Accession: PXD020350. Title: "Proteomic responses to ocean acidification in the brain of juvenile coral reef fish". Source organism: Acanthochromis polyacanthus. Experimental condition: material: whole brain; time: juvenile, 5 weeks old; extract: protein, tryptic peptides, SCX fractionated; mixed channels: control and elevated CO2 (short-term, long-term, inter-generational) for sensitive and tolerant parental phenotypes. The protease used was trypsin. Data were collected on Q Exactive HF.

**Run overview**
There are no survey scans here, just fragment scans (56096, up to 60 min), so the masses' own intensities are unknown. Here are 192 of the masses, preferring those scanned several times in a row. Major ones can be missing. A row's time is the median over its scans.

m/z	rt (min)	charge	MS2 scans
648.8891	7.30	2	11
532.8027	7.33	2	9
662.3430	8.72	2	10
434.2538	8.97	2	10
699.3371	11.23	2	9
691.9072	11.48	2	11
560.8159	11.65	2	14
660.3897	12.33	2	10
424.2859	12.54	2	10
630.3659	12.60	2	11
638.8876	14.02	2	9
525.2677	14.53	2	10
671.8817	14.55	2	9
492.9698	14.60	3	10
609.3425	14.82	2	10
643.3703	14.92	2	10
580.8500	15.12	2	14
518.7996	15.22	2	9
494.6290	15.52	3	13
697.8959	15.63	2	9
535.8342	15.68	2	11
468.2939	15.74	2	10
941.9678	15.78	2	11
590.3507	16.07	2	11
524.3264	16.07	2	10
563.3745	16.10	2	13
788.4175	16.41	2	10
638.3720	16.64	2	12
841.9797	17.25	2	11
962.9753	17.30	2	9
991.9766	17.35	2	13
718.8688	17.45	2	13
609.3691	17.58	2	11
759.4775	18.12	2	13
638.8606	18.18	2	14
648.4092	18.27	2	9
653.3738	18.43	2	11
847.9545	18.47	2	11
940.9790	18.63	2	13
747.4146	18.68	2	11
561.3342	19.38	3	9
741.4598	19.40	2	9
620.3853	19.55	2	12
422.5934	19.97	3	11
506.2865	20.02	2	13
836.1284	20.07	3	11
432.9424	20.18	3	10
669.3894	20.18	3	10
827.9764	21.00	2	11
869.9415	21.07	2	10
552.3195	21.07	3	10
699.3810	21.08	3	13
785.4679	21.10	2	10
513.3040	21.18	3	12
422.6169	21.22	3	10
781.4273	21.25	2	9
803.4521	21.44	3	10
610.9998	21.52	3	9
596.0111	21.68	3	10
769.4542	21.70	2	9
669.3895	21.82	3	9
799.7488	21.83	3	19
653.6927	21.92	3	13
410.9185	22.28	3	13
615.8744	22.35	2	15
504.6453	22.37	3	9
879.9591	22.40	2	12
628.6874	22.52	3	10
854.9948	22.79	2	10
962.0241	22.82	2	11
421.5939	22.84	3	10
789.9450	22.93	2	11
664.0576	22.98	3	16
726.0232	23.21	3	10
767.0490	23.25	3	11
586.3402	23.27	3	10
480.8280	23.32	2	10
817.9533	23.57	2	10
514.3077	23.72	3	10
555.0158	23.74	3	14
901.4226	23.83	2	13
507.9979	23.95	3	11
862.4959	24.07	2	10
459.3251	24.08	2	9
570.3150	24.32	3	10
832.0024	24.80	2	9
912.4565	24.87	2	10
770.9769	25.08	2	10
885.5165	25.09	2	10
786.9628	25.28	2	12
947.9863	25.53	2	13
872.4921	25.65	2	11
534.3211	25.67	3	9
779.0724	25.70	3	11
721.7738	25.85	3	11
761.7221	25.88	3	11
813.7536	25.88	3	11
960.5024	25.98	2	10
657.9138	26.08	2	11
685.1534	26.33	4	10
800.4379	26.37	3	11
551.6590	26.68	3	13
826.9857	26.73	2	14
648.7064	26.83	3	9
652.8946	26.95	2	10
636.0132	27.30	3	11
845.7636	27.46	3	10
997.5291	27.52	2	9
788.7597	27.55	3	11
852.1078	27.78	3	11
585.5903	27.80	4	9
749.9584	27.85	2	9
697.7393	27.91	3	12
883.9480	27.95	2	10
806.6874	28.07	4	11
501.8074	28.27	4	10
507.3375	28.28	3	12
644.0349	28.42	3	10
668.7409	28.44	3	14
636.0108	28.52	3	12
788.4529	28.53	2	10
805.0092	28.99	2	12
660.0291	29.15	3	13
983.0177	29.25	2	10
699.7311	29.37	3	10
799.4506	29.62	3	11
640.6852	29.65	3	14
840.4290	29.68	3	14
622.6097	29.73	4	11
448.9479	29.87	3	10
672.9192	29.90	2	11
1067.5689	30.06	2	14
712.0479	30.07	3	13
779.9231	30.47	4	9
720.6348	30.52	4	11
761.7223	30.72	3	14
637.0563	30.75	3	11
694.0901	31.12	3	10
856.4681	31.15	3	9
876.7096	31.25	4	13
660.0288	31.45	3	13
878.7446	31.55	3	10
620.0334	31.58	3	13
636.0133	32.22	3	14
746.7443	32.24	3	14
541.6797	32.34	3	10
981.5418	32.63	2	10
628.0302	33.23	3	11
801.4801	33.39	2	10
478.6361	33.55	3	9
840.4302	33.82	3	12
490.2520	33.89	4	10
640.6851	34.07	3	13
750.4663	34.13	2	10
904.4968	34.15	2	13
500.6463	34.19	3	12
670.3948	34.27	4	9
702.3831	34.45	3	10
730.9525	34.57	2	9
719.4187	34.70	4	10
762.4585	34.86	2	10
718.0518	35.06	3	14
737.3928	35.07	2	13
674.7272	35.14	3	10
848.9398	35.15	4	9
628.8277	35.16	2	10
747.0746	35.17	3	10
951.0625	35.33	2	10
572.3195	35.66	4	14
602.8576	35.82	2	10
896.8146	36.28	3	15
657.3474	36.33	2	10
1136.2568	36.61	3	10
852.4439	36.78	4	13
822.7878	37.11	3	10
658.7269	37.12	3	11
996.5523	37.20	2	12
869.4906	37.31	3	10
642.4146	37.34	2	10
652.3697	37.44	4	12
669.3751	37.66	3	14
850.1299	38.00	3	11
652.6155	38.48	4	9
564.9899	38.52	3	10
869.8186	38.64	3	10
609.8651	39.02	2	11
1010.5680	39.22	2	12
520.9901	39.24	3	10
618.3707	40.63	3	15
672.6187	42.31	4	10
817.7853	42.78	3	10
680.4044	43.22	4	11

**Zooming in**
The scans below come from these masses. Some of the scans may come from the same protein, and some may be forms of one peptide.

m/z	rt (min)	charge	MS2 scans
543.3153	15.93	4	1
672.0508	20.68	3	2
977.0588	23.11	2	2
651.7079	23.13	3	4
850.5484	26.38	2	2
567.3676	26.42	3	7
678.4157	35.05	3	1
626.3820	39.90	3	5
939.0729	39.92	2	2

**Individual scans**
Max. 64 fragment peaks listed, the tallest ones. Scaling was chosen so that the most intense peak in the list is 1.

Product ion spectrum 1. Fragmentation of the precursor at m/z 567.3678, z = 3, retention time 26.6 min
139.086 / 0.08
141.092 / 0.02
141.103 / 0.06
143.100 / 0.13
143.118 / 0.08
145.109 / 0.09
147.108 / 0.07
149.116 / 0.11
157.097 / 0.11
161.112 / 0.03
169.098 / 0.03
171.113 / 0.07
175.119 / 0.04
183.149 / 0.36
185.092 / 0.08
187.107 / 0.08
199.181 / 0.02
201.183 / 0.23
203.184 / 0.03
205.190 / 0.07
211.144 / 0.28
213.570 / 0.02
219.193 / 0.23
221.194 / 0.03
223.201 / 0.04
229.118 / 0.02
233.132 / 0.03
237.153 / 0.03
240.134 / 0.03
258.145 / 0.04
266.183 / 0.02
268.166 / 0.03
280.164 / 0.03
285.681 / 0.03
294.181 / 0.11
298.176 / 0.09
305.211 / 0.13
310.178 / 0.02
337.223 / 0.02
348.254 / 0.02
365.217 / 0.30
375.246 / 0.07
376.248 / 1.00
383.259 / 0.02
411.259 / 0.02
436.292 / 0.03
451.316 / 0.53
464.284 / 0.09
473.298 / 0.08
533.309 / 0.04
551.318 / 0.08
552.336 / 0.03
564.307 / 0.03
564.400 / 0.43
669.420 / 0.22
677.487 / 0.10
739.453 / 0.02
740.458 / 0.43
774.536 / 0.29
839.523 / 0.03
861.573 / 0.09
Annotation: y1+ +K[iTRAQ8plex] = 451.316; y2+ +I = 564.400; y3+ +L = 677.487; y4+ +P = 774.536; y5+ +S = 861.573; b1+ +[iTRAQ8plex]-A = 376.248; b2+ +P = 473.298; b4+ +PV = 669.420; b5+ +A = 740.458; b6+ +V = 839.523; a1+ = 348.254; int VA-CO = 143.118; int SP-CO = 157.097; int VS-H2O = 169.098; int VA = 171.113; int PL-CO = 183.149; int SP = 185.092; int VS = 187.107; int PL = 211.144; int AVS-H2O = 240.134; int AVS = 258.145; int PVA = 268.166; int SPL-H2O = 280.164; int PPV = 294.181; int SPL = 298.176; int PPVA = 365.217; int SPLI = 411.259; int PPVAV = 464.284; int PPVAVS = 551.318; whole tag = 305.211
Sequence: [iTRAQ8plex]-APPVAVSPLIK[iTRAQ8plex] (99%)
Source protein: ATP synthase F(0) complex subunit e, mitochondrial (A0A3Q1FFM8)

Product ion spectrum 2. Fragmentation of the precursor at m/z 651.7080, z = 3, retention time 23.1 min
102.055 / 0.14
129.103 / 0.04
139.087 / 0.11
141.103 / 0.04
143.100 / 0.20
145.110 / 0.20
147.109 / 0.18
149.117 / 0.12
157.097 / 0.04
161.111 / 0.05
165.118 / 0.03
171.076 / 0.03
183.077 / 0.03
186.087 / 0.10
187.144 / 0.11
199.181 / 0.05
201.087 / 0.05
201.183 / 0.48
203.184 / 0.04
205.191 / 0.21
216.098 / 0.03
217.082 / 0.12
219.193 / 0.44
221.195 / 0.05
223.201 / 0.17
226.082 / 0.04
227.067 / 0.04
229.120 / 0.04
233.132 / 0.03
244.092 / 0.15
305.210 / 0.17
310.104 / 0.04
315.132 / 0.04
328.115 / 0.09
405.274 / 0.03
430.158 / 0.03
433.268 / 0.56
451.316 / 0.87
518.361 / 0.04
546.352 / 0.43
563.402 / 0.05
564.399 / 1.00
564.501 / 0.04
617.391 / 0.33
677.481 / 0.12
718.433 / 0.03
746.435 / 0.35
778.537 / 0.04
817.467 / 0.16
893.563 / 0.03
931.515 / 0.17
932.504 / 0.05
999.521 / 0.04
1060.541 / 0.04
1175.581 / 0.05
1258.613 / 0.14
Annotation: y1+ +K[iTRAQ8plex] = 451.316; y2+ +L = 564.399; y3+ +I = 677.481; y4+ +T = 778.537; y5+ +D = 893.563; b1+ +[iTRAQ8plex]-Q = 433.268; b2+ +L = 546.352; b3+ +A = 617.391; b4+ +E = 746.435; b5+ +A = 817.467; b6+ +N = 931.515; b7+ +E = 1060.541; b8+ +D = 1175.581; b9-H2O+ = 1258.613; a1+ = 405.274; a2+ = 518.361; a4+ = 718.433; int AE-H2O = 183.077; int AN = 186.087; int AE = 201.087; int NE-CO = 216.098; int DT = 217.082; int NE-H2O = 226.082; int NE = 244.092; int ANED = 430.158; imm(E) = 102.055; whole tag = 305.210
Sequence: [iTRAQ8plex]-QLAEANEDTILK[iTRAQ8plex] (99%)
Source protein: ATP synthase F(0) complex subunit e, mitochondrial (A0A3Q1FFM8)

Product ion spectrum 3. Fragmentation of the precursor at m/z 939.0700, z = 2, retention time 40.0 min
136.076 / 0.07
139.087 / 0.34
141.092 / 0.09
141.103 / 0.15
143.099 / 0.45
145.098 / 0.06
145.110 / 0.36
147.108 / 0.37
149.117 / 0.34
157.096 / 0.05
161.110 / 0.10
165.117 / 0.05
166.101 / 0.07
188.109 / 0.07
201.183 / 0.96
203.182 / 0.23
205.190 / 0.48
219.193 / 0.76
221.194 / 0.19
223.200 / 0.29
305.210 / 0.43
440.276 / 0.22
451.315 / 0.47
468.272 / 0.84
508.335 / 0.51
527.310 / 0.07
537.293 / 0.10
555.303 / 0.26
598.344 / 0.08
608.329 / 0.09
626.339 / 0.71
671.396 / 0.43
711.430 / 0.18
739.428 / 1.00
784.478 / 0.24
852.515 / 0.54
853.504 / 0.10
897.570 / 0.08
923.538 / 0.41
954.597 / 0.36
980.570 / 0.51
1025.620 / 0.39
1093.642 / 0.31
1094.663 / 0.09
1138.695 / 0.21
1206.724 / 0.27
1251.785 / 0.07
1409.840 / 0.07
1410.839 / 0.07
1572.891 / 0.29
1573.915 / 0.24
Annotation: y1+ +K[iTRAQ8plex] = 451.315; y2+ +G = 508.335; y3+ +Y = 671.396; y4+ +I = 784.478; y5+ +I = 897.570; y6+ +G = 954.597; y7+ +A = 1025.620; y8+ +I = 1138.695; y9+ +L = 1251.785; y11+ +SA = 1409.840; b1+ +[iTRAQ8plex]-Y = 468.272; b2+ +S = 555.303; b3+ +A = 626.339; b4+ +L = 739.428; b5+ +I = 852.515; b6+ +A = 923.538; b7+ +G = 980.570; b8+ +I = 1093.642; b9+ +I = 1206.724; b2-H2O+ = 537.293; b3-H2O+ = 608.329; a1+ = 440.276; a2+ = 527.310; a3+ = 598.344; a4+ = 711.430; imm(Y) = 136.076; whole tag = 305.210; y11+ 13C = 1410.839
Sequence: [iTRAQ8plex]-YSALIAGIIYGK[iTRAQ8plex] (99%)
Source protein: ATP synthase F(0) complex subunit e, mitochondrial (A0A3Q1FFM8)

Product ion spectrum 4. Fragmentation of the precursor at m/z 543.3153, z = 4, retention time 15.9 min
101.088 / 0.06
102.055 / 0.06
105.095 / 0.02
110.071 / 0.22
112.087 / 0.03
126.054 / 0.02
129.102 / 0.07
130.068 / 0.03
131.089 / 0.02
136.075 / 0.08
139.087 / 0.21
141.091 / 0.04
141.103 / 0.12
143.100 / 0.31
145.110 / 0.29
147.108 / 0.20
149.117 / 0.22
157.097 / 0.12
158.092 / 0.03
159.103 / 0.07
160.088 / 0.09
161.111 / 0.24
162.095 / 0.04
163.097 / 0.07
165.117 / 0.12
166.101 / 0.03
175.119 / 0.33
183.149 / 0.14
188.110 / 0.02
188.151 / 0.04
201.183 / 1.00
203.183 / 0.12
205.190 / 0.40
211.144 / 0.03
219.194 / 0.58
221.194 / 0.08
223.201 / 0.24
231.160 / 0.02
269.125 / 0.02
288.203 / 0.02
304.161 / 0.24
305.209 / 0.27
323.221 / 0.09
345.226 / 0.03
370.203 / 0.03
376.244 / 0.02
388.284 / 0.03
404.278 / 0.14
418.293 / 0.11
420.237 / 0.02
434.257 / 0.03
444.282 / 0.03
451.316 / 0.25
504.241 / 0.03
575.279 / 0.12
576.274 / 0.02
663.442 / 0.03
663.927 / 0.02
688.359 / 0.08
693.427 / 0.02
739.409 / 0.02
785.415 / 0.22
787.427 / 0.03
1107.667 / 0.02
Annotation: y1+ +R = 175.119; y2+ +E = 304.161; y4+ +AE = 504.241; y5+ +A = 575.279; y6+ +I = 688.359; y7+ +P = 785.415; b1++ +[iTRAQ8plex]-R = 231.160; b3+ +YD = 739.409; b3++ = 370.203; b6++ +TLK[iTRAQ8plex] = 693.427; y1-NH3+ = 158.092; imm(E) = 102.055; imm(R-NH3) = 112.087; imm(Y) = 136.075
Sequence: [iTRAQ8plex]-RYDTLK[iTRAQ8plex]PIAAEER (99%)
Source protein: ATP synthase F(0) complex subunit e, mitochondrial (A0A3Q1FFM8)

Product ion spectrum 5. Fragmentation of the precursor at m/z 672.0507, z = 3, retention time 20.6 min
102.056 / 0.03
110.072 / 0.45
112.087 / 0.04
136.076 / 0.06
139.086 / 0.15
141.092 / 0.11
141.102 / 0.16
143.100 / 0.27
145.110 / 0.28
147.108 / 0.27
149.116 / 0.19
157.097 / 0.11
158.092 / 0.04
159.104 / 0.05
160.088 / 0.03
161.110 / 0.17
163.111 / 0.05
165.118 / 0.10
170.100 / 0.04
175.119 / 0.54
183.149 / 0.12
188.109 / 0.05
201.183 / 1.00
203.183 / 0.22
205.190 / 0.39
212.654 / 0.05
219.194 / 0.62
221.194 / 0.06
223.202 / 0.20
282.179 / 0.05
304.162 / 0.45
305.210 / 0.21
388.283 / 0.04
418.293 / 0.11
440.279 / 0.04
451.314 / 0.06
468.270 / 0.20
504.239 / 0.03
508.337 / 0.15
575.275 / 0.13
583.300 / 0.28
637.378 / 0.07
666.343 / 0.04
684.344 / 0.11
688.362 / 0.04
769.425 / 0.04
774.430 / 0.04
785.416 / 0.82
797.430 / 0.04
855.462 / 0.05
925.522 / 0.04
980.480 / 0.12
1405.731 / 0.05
Against scan 4, the neutral mass is about 156.10 Da lighter. Shared peaks include that scan's y1+, y2+, y4+, y5+, y6+ and y7+. Moved by the same mass: scan 4's b3+ to 583.300 (b2+ here).
Annotation: y1+ +R = 175.119; y2+ +E = 304.162; y4+ +AE = 504.239; y5+ +A = 575.275; y6+ +I = 688.362; y7+ +P = 785.416; b1+ +[iTRAQ8plex]-Y = 468.270; b2+ +D = 583.300; b3+ +T = 684.344; b4+ +L = 797.430; y1-NH3+ = 158.092; b3-H2O+ = 666.343; a1+ = 440.279; int PIA = 282.179; imm(E) = 102.056; imm(R-NH3) = 112.087; imm(Y) = 136.076; whole tag = 305.210
Sequence: [iTRAQ8plex]-YDTLK[iTRAQ8plex]PIAAEER (99%)
Source protein: ATP synthase F(0) complex subunit e, mitochondrial (A0A3Q1FFM8)

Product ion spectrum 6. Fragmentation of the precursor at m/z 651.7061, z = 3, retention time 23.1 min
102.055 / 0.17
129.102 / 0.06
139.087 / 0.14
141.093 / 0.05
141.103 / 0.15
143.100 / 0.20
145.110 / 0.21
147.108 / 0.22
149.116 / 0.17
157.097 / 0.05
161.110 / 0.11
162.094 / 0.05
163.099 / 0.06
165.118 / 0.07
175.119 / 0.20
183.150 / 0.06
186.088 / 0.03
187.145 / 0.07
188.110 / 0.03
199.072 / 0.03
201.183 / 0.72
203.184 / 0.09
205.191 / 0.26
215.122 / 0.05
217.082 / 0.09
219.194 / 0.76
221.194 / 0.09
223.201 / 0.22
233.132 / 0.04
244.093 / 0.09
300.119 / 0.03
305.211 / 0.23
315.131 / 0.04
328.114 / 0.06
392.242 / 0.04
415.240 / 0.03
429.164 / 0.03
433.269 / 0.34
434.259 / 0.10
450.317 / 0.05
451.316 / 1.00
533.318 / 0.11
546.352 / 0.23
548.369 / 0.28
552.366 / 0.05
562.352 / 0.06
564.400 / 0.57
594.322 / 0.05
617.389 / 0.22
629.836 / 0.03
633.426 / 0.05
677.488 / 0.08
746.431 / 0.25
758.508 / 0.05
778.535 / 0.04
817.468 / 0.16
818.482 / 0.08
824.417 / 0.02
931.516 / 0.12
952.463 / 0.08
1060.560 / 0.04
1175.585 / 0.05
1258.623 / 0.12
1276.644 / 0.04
The same precursor as scan 2 and at about the same time. Shared peaks include that scan's b5+, b6+, b7+, b8+, y1+, y2+, y3+ and y4+.
Annotation: y1+ +K[iTRAQ8plex] = 451.316; y2+ +L = 564.400; y3+ +I = 677.488; y4+ +T = 778.535; b1+ +[iTRAQ8plex]-Q = 433.269; b2+ +L = 546.352; b3+ +A = 617.389; b4+ +E = 746.431; b5+ +A = 817.468; b6+ +N = 931.516; b7+ +E = 1060.560; b8+ +D = 1175.585; b9-H2O+ = 1258.623; int EAN = 315.131; imm(E) = 102.055; whole tag = 305.211
Sequence: [iTRAQ8plex]-QLAEANEDTILK[iTRAQ8plex] (99%)
Source protein: ATP synthase F(0) complex subunit e, mitochondrial (A0A3Q1FFM8)

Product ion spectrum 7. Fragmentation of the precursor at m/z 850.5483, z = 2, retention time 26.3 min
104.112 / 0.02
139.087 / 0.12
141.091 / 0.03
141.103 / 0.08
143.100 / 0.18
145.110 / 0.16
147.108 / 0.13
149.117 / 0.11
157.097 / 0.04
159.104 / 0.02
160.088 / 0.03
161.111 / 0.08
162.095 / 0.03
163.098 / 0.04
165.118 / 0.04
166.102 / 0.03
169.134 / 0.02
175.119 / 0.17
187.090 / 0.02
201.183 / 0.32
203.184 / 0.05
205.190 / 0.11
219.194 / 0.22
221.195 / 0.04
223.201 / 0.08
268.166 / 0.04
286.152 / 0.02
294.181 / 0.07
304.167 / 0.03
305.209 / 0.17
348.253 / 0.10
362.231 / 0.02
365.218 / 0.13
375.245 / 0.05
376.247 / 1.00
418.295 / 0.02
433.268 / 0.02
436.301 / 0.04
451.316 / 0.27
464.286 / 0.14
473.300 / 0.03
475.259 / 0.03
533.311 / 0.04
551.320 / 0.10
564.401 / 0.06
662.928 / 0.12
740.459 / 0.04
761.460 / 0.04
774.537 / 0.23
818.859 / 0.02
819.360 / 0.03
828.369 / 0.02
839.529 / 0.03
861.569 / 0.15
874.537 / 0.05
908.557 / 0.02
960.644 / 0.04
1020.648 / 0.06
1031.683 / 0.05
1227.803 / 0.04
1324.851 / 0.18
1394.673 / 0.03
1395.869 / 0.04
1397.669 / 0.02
The same neutral mass as scan 1, in a different charge state and at about the same time. Recurring here: that scan's b1+, b2+, b5+, b6+, y1+, y2+, y4+ and y5+.
Annotation: y1+ +K[iTRAQ8plex] = 451.316; y2+ +I = 564.401; y4+ +PL = 774.537; y5+ +S = 861.569; y6+ +V = 960.644; y7+ +A = 1031.683; y9+ +PV = 1227.803; y10+ +P = 1324.851; y10++ = 662.928; b1+ +[iTRAQ8plex]-A = 376.247; b2+ +P = 473.300; b5+ +PVA = 740.459; b6+ +V = 839.529; b7-H2O+ = 908.557; a1+ = 348.253; int PVA = 268.166; int PPV = 294.181; int PPVA = 365.218; int PPVAV = 464.286; int PPVAVS = 551.320; whole tag = 305.209
Sequence: [iTRAQ8plex]-APPVAVSPLIK[iTRAQ8plex] (99%)
Source protein: ATP synthase F(0) complex subunit e, mitochondrial (A0A3Q1FFM8)

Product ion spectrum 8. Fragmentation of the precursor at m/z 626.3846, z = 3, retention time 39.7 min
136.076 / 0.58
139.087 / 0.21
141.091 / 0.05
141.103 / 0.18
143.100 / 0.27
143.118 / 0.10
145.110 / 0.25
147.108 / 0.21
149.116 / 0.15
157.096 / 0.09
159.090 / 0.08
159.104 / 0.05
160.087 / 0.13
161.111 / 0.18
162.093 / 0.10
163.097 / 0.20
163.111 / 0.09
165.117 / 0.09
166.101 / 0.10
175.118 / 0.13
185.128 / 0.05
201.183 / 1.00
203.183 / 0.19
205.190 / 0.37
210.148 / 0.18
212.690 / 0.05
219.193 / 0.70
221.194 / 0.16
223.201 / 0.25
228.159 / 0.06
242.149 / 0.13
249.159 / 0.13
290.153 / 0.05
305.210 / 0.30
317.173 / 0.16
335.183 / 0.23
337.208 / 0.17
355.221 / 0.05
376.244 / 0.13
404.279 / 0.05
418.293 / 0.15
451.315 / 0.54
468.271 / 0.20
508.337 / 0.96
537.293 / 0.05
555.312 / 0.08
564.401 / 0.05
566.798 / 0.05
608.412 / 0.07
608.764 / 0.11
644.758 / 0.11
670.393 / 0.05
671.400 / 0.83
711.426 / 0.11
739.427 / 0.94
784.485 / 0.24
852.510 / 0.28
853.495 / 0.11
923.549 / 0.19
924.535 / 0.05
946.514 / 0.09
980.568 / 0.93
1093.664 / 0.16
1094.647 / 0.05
Same neutral mass as scan 3, at another charge and at about the same time. Recurring here: that scan's b4+, b5+, b6+, b7+, y1+, y2+, y3+ and y4+.
Annotation: y1+ +K[iTRAQ8plex] = 451.315; y2+ +G = 508.337; y3+ +Y = 671.400; y4+ +I = 784.485; b1+ +[iTRAQ8plex]-Y = 468.271; b2+ +S = 555.312; b4+ +AL = 739.427; b5+ +I = 852.510; b6+ +A = 923.549; b7+ +G = 980.568; b2-H2O+ = 537.293; int AL = 185.128; int IAG = 242.149; imm(Y) = 136.076; whole tag = 305.210
Sequence: [iTRAQ8plex]-YSALIAGIIYGK[iTRAQ8plex] (99%)
Source protein: ATP synthase F(0) complex subunit e, mitochondrial (A0A3Q1FFM8)

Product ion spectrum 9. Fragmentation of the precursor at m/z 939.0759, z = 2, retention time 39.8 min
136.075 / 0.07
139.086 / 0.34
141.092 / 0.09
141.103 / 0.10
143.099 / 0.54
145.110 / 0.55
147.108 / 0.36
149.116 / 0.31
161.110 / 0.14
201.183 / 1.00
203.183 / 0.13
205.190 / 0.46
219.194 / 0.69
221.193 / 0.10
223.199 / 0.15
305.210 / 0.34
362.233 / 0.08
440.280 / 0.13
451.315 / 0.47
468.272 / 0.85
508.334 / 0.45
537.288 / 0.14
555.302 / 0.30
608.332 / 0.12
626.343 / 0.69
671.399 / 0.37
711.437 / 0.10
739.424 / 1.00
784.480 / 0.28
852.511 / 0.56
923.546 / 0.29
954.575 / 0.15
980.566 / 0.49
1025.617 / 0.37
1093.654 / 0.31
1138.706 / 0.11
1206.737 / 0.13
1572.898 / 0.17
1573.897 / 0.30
Same neutral mass as scan 8, in a different charge state and at about the same time. The peaks in common include scan 8's b4+, b5+, b6+, b7+, y1+, y2+, y3+ and y4+.
Annotation: y1+ +K[iTRAQ8plex] = 451.315; y2+ +G = 508.334; y3+ +Y = 671.399; y4+ +I = 784.480; y6+ +GI = 954.575; y7+ +A = 1025.617; y8+ +I = 1138.706; b1+ +[iTRAQ8plex]-Y = 468.272; b2+ +S = 555.302; b3+ +A = 626.343; b4+ +L = 739.424; b5+ +I = 852.511; b6+ +A = 923.546; b7+ +G = 980.566; b8+ +I = 1093.654; b9+ +I = 1206.737; b2-H2O+ = 537.288; b3-H2O+ = 608.332; a1+ = 440.280; imm(Y) = 136.075; whole tag = 305.210
Sequence: [iTRAQ8plex]-YSALIAGIIYGK[iTRAQ8plex] (90%)
Source protein: ATP synthase F(0) complex subunit e, mitochondrial (A0A3Q1FFM8)

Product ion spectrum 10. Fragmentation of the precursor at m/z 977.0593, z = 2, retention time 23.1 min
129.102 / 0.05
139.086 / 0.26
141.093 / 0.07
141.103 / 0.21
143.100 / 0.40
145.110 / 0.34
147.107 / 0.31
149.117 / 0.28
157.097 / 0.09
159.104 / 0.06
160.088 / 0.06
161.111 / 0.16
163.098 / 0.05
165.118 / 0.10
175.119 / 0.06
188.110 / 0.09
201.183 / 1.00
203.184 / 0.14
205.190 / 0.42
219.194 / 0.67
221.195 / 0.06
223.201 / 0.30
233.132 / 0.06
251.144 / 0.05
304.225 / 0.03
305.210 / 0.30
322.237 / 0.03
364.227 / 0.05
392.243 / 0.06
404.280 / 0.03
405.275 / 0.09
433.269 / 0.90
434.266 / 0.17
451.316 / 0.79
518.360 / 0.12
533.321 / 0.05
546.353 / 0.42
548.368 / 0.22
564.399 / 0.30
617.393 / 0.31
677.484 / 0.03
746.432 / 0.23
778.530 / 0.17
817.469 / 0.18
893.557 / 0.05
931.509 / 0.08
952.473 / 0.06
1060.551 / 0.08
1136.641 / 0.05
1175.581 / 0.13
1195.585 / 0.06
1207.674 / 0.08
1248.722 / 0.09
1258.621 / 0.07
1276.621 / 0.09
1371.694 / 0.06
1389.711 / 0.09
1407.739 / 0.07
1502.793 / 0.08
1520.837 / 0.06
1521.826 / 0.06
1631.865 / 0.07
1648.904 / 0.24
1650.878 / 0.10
The same neutral mass as scan 2, in a different charge state and at about the same time. Recurring here: that scan's b6+, b7+, b8+, y1+, y2+, y3+, y4+ and y5+.
Annotation: y1+ +K[iTRAQ8plex] = 451.316; y2+ +L = 564.399; y3+ +I = 677.484; y4+ +T = 778.530; y5+ +D = 893.557; y7+ +NE = 1136.641; y8+ +A = 1207.674; y11+ +LAE = 1520.837; b1+ +[iTRAQ8plex]-Q = 433.269; b2+ +L = 546.353; b3+ +A = 617.393; b4+ +E = 746.432; b5+ +A = 817.469; b6+ +N = 931.509; b7+ +E = 1060.551; b8+ +D = 1175.581; b9+ +T = 1276.621; b10+ +I = 1389.711; b11+ +L = 1502.793; b9-H2O+ = 1258.621; b10-H2O+ = 1371.694; a1+ = 405.275; a2+ = 518.360; whole tag = 305.210
Sequence: [iTRAQ8plex]-QLAEANEDTILK[iTRAQ8plex] (99%)
Source protein: ATP synthase F(0) complex subunit e, mitochondrial (A0A3Q1FFM8)

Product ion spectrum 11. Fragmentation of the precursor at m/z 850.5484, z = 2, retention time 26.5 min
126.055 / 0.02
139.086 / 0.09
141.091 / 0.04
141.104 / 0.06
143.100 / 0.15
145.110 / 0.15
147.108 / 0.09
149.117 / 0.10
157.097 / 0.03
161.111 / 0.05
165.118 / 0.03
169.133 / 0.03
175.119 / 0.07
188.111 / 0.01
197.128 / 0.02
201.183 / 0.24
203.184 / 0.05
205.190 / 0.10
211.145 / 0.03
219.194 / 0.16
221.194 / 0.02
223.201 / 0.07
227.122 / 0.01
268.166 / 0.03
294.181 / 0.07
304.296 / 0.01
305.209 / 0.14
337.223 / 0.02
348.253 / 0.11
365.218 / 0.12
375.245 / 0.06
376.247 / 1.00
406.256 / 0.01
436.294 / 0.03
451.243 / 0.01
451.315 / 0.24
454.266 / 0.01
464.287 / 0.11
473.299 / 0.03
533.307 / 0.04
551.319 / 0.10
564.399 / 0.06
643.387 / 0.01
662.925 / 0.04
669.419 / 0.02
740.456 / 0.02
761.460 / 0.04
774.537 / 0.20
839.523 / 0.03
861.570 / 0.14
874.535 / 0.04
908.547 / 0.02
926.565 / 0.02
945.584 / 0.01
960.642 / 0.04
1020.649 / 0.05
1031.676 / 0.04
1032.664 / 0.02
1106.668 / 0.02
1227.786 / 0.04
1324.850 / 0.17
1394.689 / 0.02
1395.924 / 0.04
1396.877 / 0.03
Same precursor as scan 7 and at about the same time. The peaks in common include that scan's y2+, y4+, y5+, y6+, y7+, y9+, y10+ and y10++.
Annotation: y1+ +K[iTRAQ8plex] = 451.315; y2+ +I = 564.399; y4+ +PL = 774.537; y5+ +S = 861.570; y6+ +V = 960.642; y7+ +A = 1031.676; y9+ +PV = 1227.786; y10+ +P = 1324.850; y10++ = 662.925; b1+ +[iTRAQ8plex]-A = 376.247; b2+ +P = 473.299; b4+ +PV = 669.419; b5+ +A = 740.456; b6+ +V = 839.523; b7+ +S = 926.565; b7-H2O+ = 908.547; a1+ = 348.253; int PV-CO = 169.133; int PV = 197.128; int PL = 211.145; int PVA = 268.166; int PPV = 294.181; int PPVA = 365.218; int PVAVS = 454.266; int PPVAV = 464.287; int PPVAVS = 551.319; whole tag = 305.209
Sequence: [iTRAQ8plex]-APPVAVSPLIK[iTRAQ8plex] (99%)
Source protein: ATP synthase F(0) complex subunit e, mitochondrial (A0A3Q1FFM8)

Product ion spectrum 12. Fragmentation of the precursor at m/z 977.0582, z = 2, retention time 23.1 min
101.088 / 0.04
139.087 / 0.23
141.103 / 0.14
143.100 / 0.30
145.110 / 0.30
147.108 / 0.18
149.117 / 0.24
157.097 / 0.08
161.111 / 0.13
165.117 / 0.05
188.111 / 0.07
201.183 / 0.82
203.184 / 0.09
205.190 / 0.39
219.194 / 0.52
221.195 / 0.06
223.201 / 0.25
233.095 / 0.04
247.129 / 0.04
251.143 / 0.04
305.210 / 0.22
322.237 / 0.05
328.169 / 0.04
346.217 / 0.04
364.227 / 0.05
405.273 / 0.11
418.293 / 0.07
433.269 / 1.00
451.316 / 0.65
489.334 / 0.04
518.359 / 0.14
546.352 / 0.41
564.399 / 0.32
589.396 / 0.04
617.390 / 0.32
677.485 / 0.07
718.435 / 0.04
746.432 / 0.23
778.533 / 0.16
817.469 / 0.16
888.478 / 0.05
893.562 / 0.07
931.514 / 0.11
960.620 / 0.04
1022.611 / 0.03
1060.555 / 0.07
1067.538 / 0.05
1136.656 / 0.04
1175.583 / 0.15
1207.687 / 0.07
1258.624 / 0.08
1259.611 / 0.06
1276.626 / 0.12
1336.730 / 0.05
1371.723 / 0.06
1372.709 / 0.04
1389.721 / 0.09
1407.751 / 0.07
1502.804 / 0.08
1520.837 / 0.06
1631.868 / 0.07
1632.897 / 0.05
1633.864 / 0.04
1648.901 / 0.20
Same neutral mass as scan 2, at another charge and at about the same time. Recurring here: that scan's b6+, b7+, b8+, y1+, y2+, y3+, y4+ and y5+.
Annotation: y1+ +K[iTRAQ8plex] = 451.316; y2+ +L = 564.399; y3+ +I = 677.485; y4+ +T = 778.533; y5+ +D = 893.562; y6+ +E = 1022.611; y7+ +N = 1136.656; y8+ +A = 1207.687; y9+ +E = 1336.730; y10+ +A = 1407.751; y11+ +L = 1520.837; b1+ +[iTRAQ8plex]-Q = 433.269; b2+ +L = 546.352; b3+ +A = 617.390; b4+ +E = 746.432; b5+ +A = 817.469; b6+ +N = 931.514; b7+ +E = 1060.555; b8+ +D = 1175.583; b9+ +T = 1276.626; b10+ +I = 1389.721; b11+ +L = 1502.804; b9-H2O+ = 1258.624; b9-NH3+ = 1259.611; b10-H2O+ = 1371.723; b10-NH3+ = 1372.709; a1+ = 405.273; a2+ = 518.359; a3+ = 589.396; a4+ = 718.435; whole tag = 305.210
Sequence: [iTRAQ8plex]-QLAEANEDTILK[iTRAQ8plex] (99%)
Source protein: ATP synthase F(0) complex subunit e, mitochondrial (A0A3Q1FFM8)

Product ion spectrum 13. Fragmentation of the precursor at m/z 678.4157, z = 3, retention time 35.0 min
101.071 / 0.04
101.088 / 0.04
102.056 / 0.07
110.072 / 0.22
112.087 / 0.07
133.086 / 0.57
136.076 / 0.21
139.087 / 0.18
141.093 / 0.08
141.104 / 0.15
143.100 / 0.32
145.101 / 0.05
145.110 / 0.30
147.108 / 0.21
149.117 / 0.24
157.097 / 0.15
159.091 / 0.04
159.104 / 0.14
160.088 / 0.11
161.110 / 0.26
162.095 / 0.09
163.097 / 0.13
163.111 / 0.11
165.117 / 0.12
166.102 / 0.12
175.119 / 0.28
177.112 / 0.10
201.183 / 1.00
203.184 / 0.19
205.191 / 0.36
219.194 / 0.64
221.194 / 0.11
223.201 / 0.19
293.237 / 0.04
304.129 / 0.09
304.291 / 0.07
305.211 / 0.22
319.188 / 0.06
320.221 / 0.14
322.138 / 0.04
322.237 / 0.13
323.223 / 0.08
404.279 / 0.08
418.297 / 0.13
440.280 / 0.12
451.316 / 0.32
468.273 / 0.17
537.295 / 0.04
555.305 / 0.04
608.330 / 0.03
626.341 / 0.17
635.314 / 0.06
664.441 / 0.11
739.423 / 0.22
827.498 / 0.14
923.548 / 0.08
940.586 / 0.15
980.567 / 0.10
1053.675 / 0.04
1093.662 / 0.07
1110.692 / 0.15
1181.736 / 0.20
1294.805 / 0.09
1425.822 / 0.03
Against scan 9, this peptide measures about 156.09 Da heavier. The peaks in common include that scan's b1+, b2+, b3+, b4+, b6+, b7+ and b8+. Shifted by that mass: that scan's y3+ to 827.498 (y4+ here), y4+ to 940.586 (y5+ here), y8+ to 1294.805 (y9+ here).
Annotation: y1+ +R = 175.119; y3+ +GK[iTRAQ8plex] = 664.441; y4+ +Y = 827.498; y5+ +I = 940.586; y6+ +I = 1053.675; y7+ +G = 1110.692; y8+ +A = 1181.736; y9+ +I = 1294.805; b1+ +[iTRAQ8plex]-Y = 468.273; b2+ +S = 555.305; b3+ +A = 626.341; b4+ +L = 739.423; b6+ +IA = 923.548; b7+ +G = 980.567; b8+ +I = 1093.662; b2-H2O+ = 537.295; b3-H2O+ = 608.330; a1+ = 440.280; imm(R-NH3) = 112.087; imm(Y) = 136.076; whole tag = 305.211
Sequence: [iTRAQ8plex]-YSALIAGIIYGK[iTRAQ8plex]R (99%)
Source protein: ATP synthase F(0) complex subunit e, mitochondrial (A0A3Q1FFM8)

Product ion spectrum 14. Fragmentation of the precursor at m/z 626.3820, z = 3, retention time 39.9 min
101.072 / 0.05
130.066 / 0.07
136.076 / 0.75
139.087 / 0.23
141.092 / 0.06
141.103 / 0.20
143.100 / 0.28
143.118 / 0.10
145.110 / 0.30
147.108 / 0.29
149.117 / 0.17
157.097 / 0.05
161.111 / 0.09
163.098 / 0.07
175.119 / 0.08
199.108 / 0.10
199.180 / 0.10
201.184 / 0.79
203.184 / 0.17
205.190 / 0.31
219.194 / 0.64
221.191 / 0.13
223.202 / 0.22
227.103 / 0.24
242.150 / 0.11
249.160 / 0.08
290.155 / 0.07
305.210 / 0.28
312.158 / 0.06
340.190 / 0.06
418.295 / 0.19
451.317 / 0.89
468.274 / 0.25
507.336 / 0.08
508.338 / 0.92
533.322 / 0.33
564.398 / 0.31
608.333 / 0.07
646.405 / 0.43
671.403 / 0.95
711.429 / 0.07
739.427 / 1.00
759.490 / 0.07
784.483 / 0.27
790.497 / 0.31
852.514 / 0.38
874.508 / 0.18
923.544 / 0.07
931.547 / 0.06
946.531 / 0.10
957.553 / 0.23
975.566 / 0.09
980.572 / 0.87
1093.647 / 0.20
Same neutral mass as scan 3, at another charge and at about the same time. The peaks in common include that scan's b5+, b6+, b7+, b8+, y1+, y2+, y3+ and y4+.
Annotation: y1+ +K[iTRAQ8plex] = 451.317; y2+ +G = 508.338; y3+ +Y = 671.403; y4+ +I = 784.483; b1+ +[iTRAQ8plex]-Y = 468.274; b4+ +SAL = 739.427; b5+ +I = 852.514; b6+ +A = 923.544; b7+ +G = 980.572; b8+ +I = 1093.647; b3-H2O+ = 608.333; a4+ = 711.429; int IAG = 242.150; imm(Y) = 136.076; whole tag = 305.210
Sequence: [iTRAQ8plex]-YSALIAGIIYGK[iTRAQ8plex] (99%)
Source protein: ATP synthase F(0) complex subunit e, mitochondrial (A0A3Q1FFM8)
Likely co-fragmented peptide: [iTRAQ8plex]-LDILDTLPEIK[iTRAQ8plex] (3+, m/z 626.72): b2+ = 533.322; y2+ = 564.398; b3+ = 646.405; b4+ = 759.490; y4+ = 790.497; b6+ = 975.566

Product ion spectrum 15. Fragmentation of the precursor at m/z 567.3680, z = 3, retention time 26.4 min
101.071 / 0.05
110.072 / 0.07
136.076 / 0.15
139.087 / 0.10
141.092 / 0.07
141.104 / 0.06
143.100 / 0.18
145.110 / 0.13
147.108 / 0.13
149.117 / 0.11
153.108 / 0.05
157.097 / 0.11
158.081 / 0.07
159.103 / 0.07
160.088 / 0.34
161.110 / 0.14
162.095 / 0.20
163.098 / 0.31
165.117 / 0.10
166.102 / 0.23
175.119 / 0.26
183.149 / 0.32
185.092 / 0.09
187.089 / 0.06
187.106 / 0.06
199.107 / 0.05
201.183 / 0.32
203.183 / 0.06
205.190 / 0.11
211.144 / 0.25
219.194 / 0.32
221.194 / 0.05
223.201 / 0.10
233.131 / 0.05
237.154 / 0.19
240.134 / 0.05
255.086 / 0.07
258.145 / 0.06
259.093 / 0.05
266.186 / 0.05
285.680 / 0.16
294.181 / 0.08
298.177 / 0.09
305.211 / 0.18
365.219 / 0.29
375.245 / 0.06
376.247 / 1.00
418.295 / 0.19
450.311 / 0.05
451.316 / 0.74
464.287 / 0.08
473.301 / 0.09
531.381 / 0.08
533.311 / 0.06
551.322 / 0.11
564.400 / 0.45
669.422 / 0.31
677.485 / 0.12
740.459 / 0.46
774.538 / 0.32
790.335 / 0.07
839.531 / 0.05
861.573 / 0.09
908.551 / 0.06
Same neutral mass as scan 11, at another charge and at about the same time. The peaks in common include that scan's b2+, b4+, b5+, b6+, y1+, y2+, y4+ and y5+.
Annotation: y1+ +K[iTRAQ8plex] = 451.316; y2+ +I = 564.400; y3+ +L = 677.485; y4+ +P = 774.538; y5+ +S = 861.573; b1+ +[iTRAQ8plex]-A = 376.247; b2+ +P = 473.301; b4+ +PV = 669.422; b5+ +A = 740.459; b6+ +V = 839.531; b7-H2O+ = 908.551; int AVS-H2O = 240.134; int AVS = 258.145; int PPV = 294.181; int SPL = 298.177; int PPVA = 365.219; int PPVAV = 464.287; int PPVAVS = 551.322; whole tag = 305.211
Sequence: [iTRAQ8plex]-APPVAVSPLIK[iTRAQ8plex] (99%)
Source protein: ATP synthase F(0) complex subunit e, mitochondrial (A0A3Q1FFM8)

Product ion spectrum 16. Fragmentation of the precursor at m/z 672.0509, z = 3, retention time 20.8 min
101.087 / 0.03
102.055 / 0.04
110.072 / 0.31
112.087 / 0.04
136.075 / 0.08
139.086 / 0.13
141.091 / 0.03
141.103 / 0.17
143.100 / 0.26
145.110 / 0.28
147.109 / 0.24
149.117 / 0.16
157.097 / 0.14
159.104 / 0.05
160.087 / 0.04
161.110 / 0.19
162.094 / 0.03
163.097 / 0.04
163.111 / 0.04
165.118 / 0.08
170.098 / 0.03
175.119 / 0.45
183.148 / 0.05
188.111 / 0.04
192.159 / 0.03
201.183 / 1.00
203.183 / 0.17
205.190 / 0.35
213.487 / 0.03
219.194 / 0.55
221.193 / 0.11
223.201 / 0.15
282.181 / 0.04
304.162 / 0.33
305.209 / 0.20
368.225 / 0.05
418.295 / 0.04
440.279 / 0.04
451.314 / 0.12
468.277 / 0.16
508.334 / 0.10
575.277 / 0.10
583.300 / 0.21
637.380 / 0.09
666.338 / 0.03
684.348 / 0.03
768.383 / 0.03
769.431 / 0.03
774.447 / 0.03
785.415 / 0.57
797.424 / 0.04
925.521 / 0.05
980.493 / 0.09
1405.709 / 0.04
The same precursor as scan 5 and at about the same time. The peaks in common include that scan's b1+, b2+, b3+, b4+, y1+, y2+, y5+ and y7+.
Annotation: y1+ +R = 175.119; y2+ +E = 304.162; y5+ +AAE = 575.277; y7+ +PI = 785.415; b1+ +[iTRAQ8plex]-Y = 468.277; b2+ +D = 583.300; b3+ +T = 684.348; b4+ +L = 797.424; y7-NH3+ = 768.383; b3-H2O+ = 666.338; a1+ = 440.279; int PIA = 282.181; imm(E) = 102.055; imm(R-NH3) = 112.087; imm(Y) = 136.075
Sequence: [iTRAQ8plex]-YDTLK[iTRAQ8plex]PIAAEER (99%)
Source protein: ATP synthase F(0) complex subunit e, mitochondrial (A0A3Q1FFM8)

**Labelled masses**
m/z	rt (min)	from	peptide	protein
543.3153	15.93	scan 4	[iTRAQ8plex]-RYDTLK[iTRAQ8plex]PIAAEER	ATP synthase F(0) complex subunit e, mitochondrial (A0A3Q1FFM8)
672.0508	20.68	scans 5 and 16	[iTRAQ8plex]-YDTLK[iTRAQ8plex]PIAAEER	ATP synthase F(0) complex subunit e, mitochondrial (A0A3Q1FFM8)
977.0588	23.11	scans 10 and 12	[iTRAQ8plex]-QLAEANEDTILK[iTRAQ8plex]	ATP synthase F(0) complex subunit e, mitochondrial (A0A3Q1FFM8)
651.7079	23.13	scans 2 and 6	[iTRAQ8plex]-QLAEANEDTILK[iTRAQ8plex]	ATP synthase F(0) complex subunit e, mitochondrial (A0A3Q1FFM8)
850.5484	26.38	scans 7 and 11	[iTRAQ8plex]-APPVAVSPLIK[iTRAQ8plex]	ATP synthase F(0) complex subunit e, mitochondrial (A0A3Q1FFM8)
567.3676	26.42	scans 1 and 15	[iTRAQ8plex]-APPVAVSPLIK[iTRAQ8plex]	ATP synthase F(0) complex subunit e, mitochondrial (A0A3Q1FFM8)
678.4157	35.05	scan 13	[iTRAQ8plex]-YSALIAGIIYGK[iTRAQ8plex]R	ATP synthase F(0) complex subunit e, mitochondrial (A0A3Q1FFM8)
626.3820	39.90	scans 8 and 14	[iTRAQ8plex]-YSALIAGIIYGK[iTRAQ8plex]	ATP synthase F(0) complex subunit e, mitochondrial (A0A3Q1FFM8)
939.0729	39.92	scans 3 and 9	[iTRAQ8plex]-YSALIAGIIYGK[iTRAQ8plex]	ATP synthase F(0) complex subunit e, mitochondrial (A0A3Q1FFM8)

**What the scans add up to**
- Scans 1, 2, 3, 4, 5, 6, 7, 8, 9, 10, 11, 12, 13, 14, 15 and 16: 6 peptides of ATP synthase F(0) complex subunit e, mitochondrial (A0A3Q1FFM8). These scans cover residues 2-12, 16-41 and 60-71 of its 71 residues.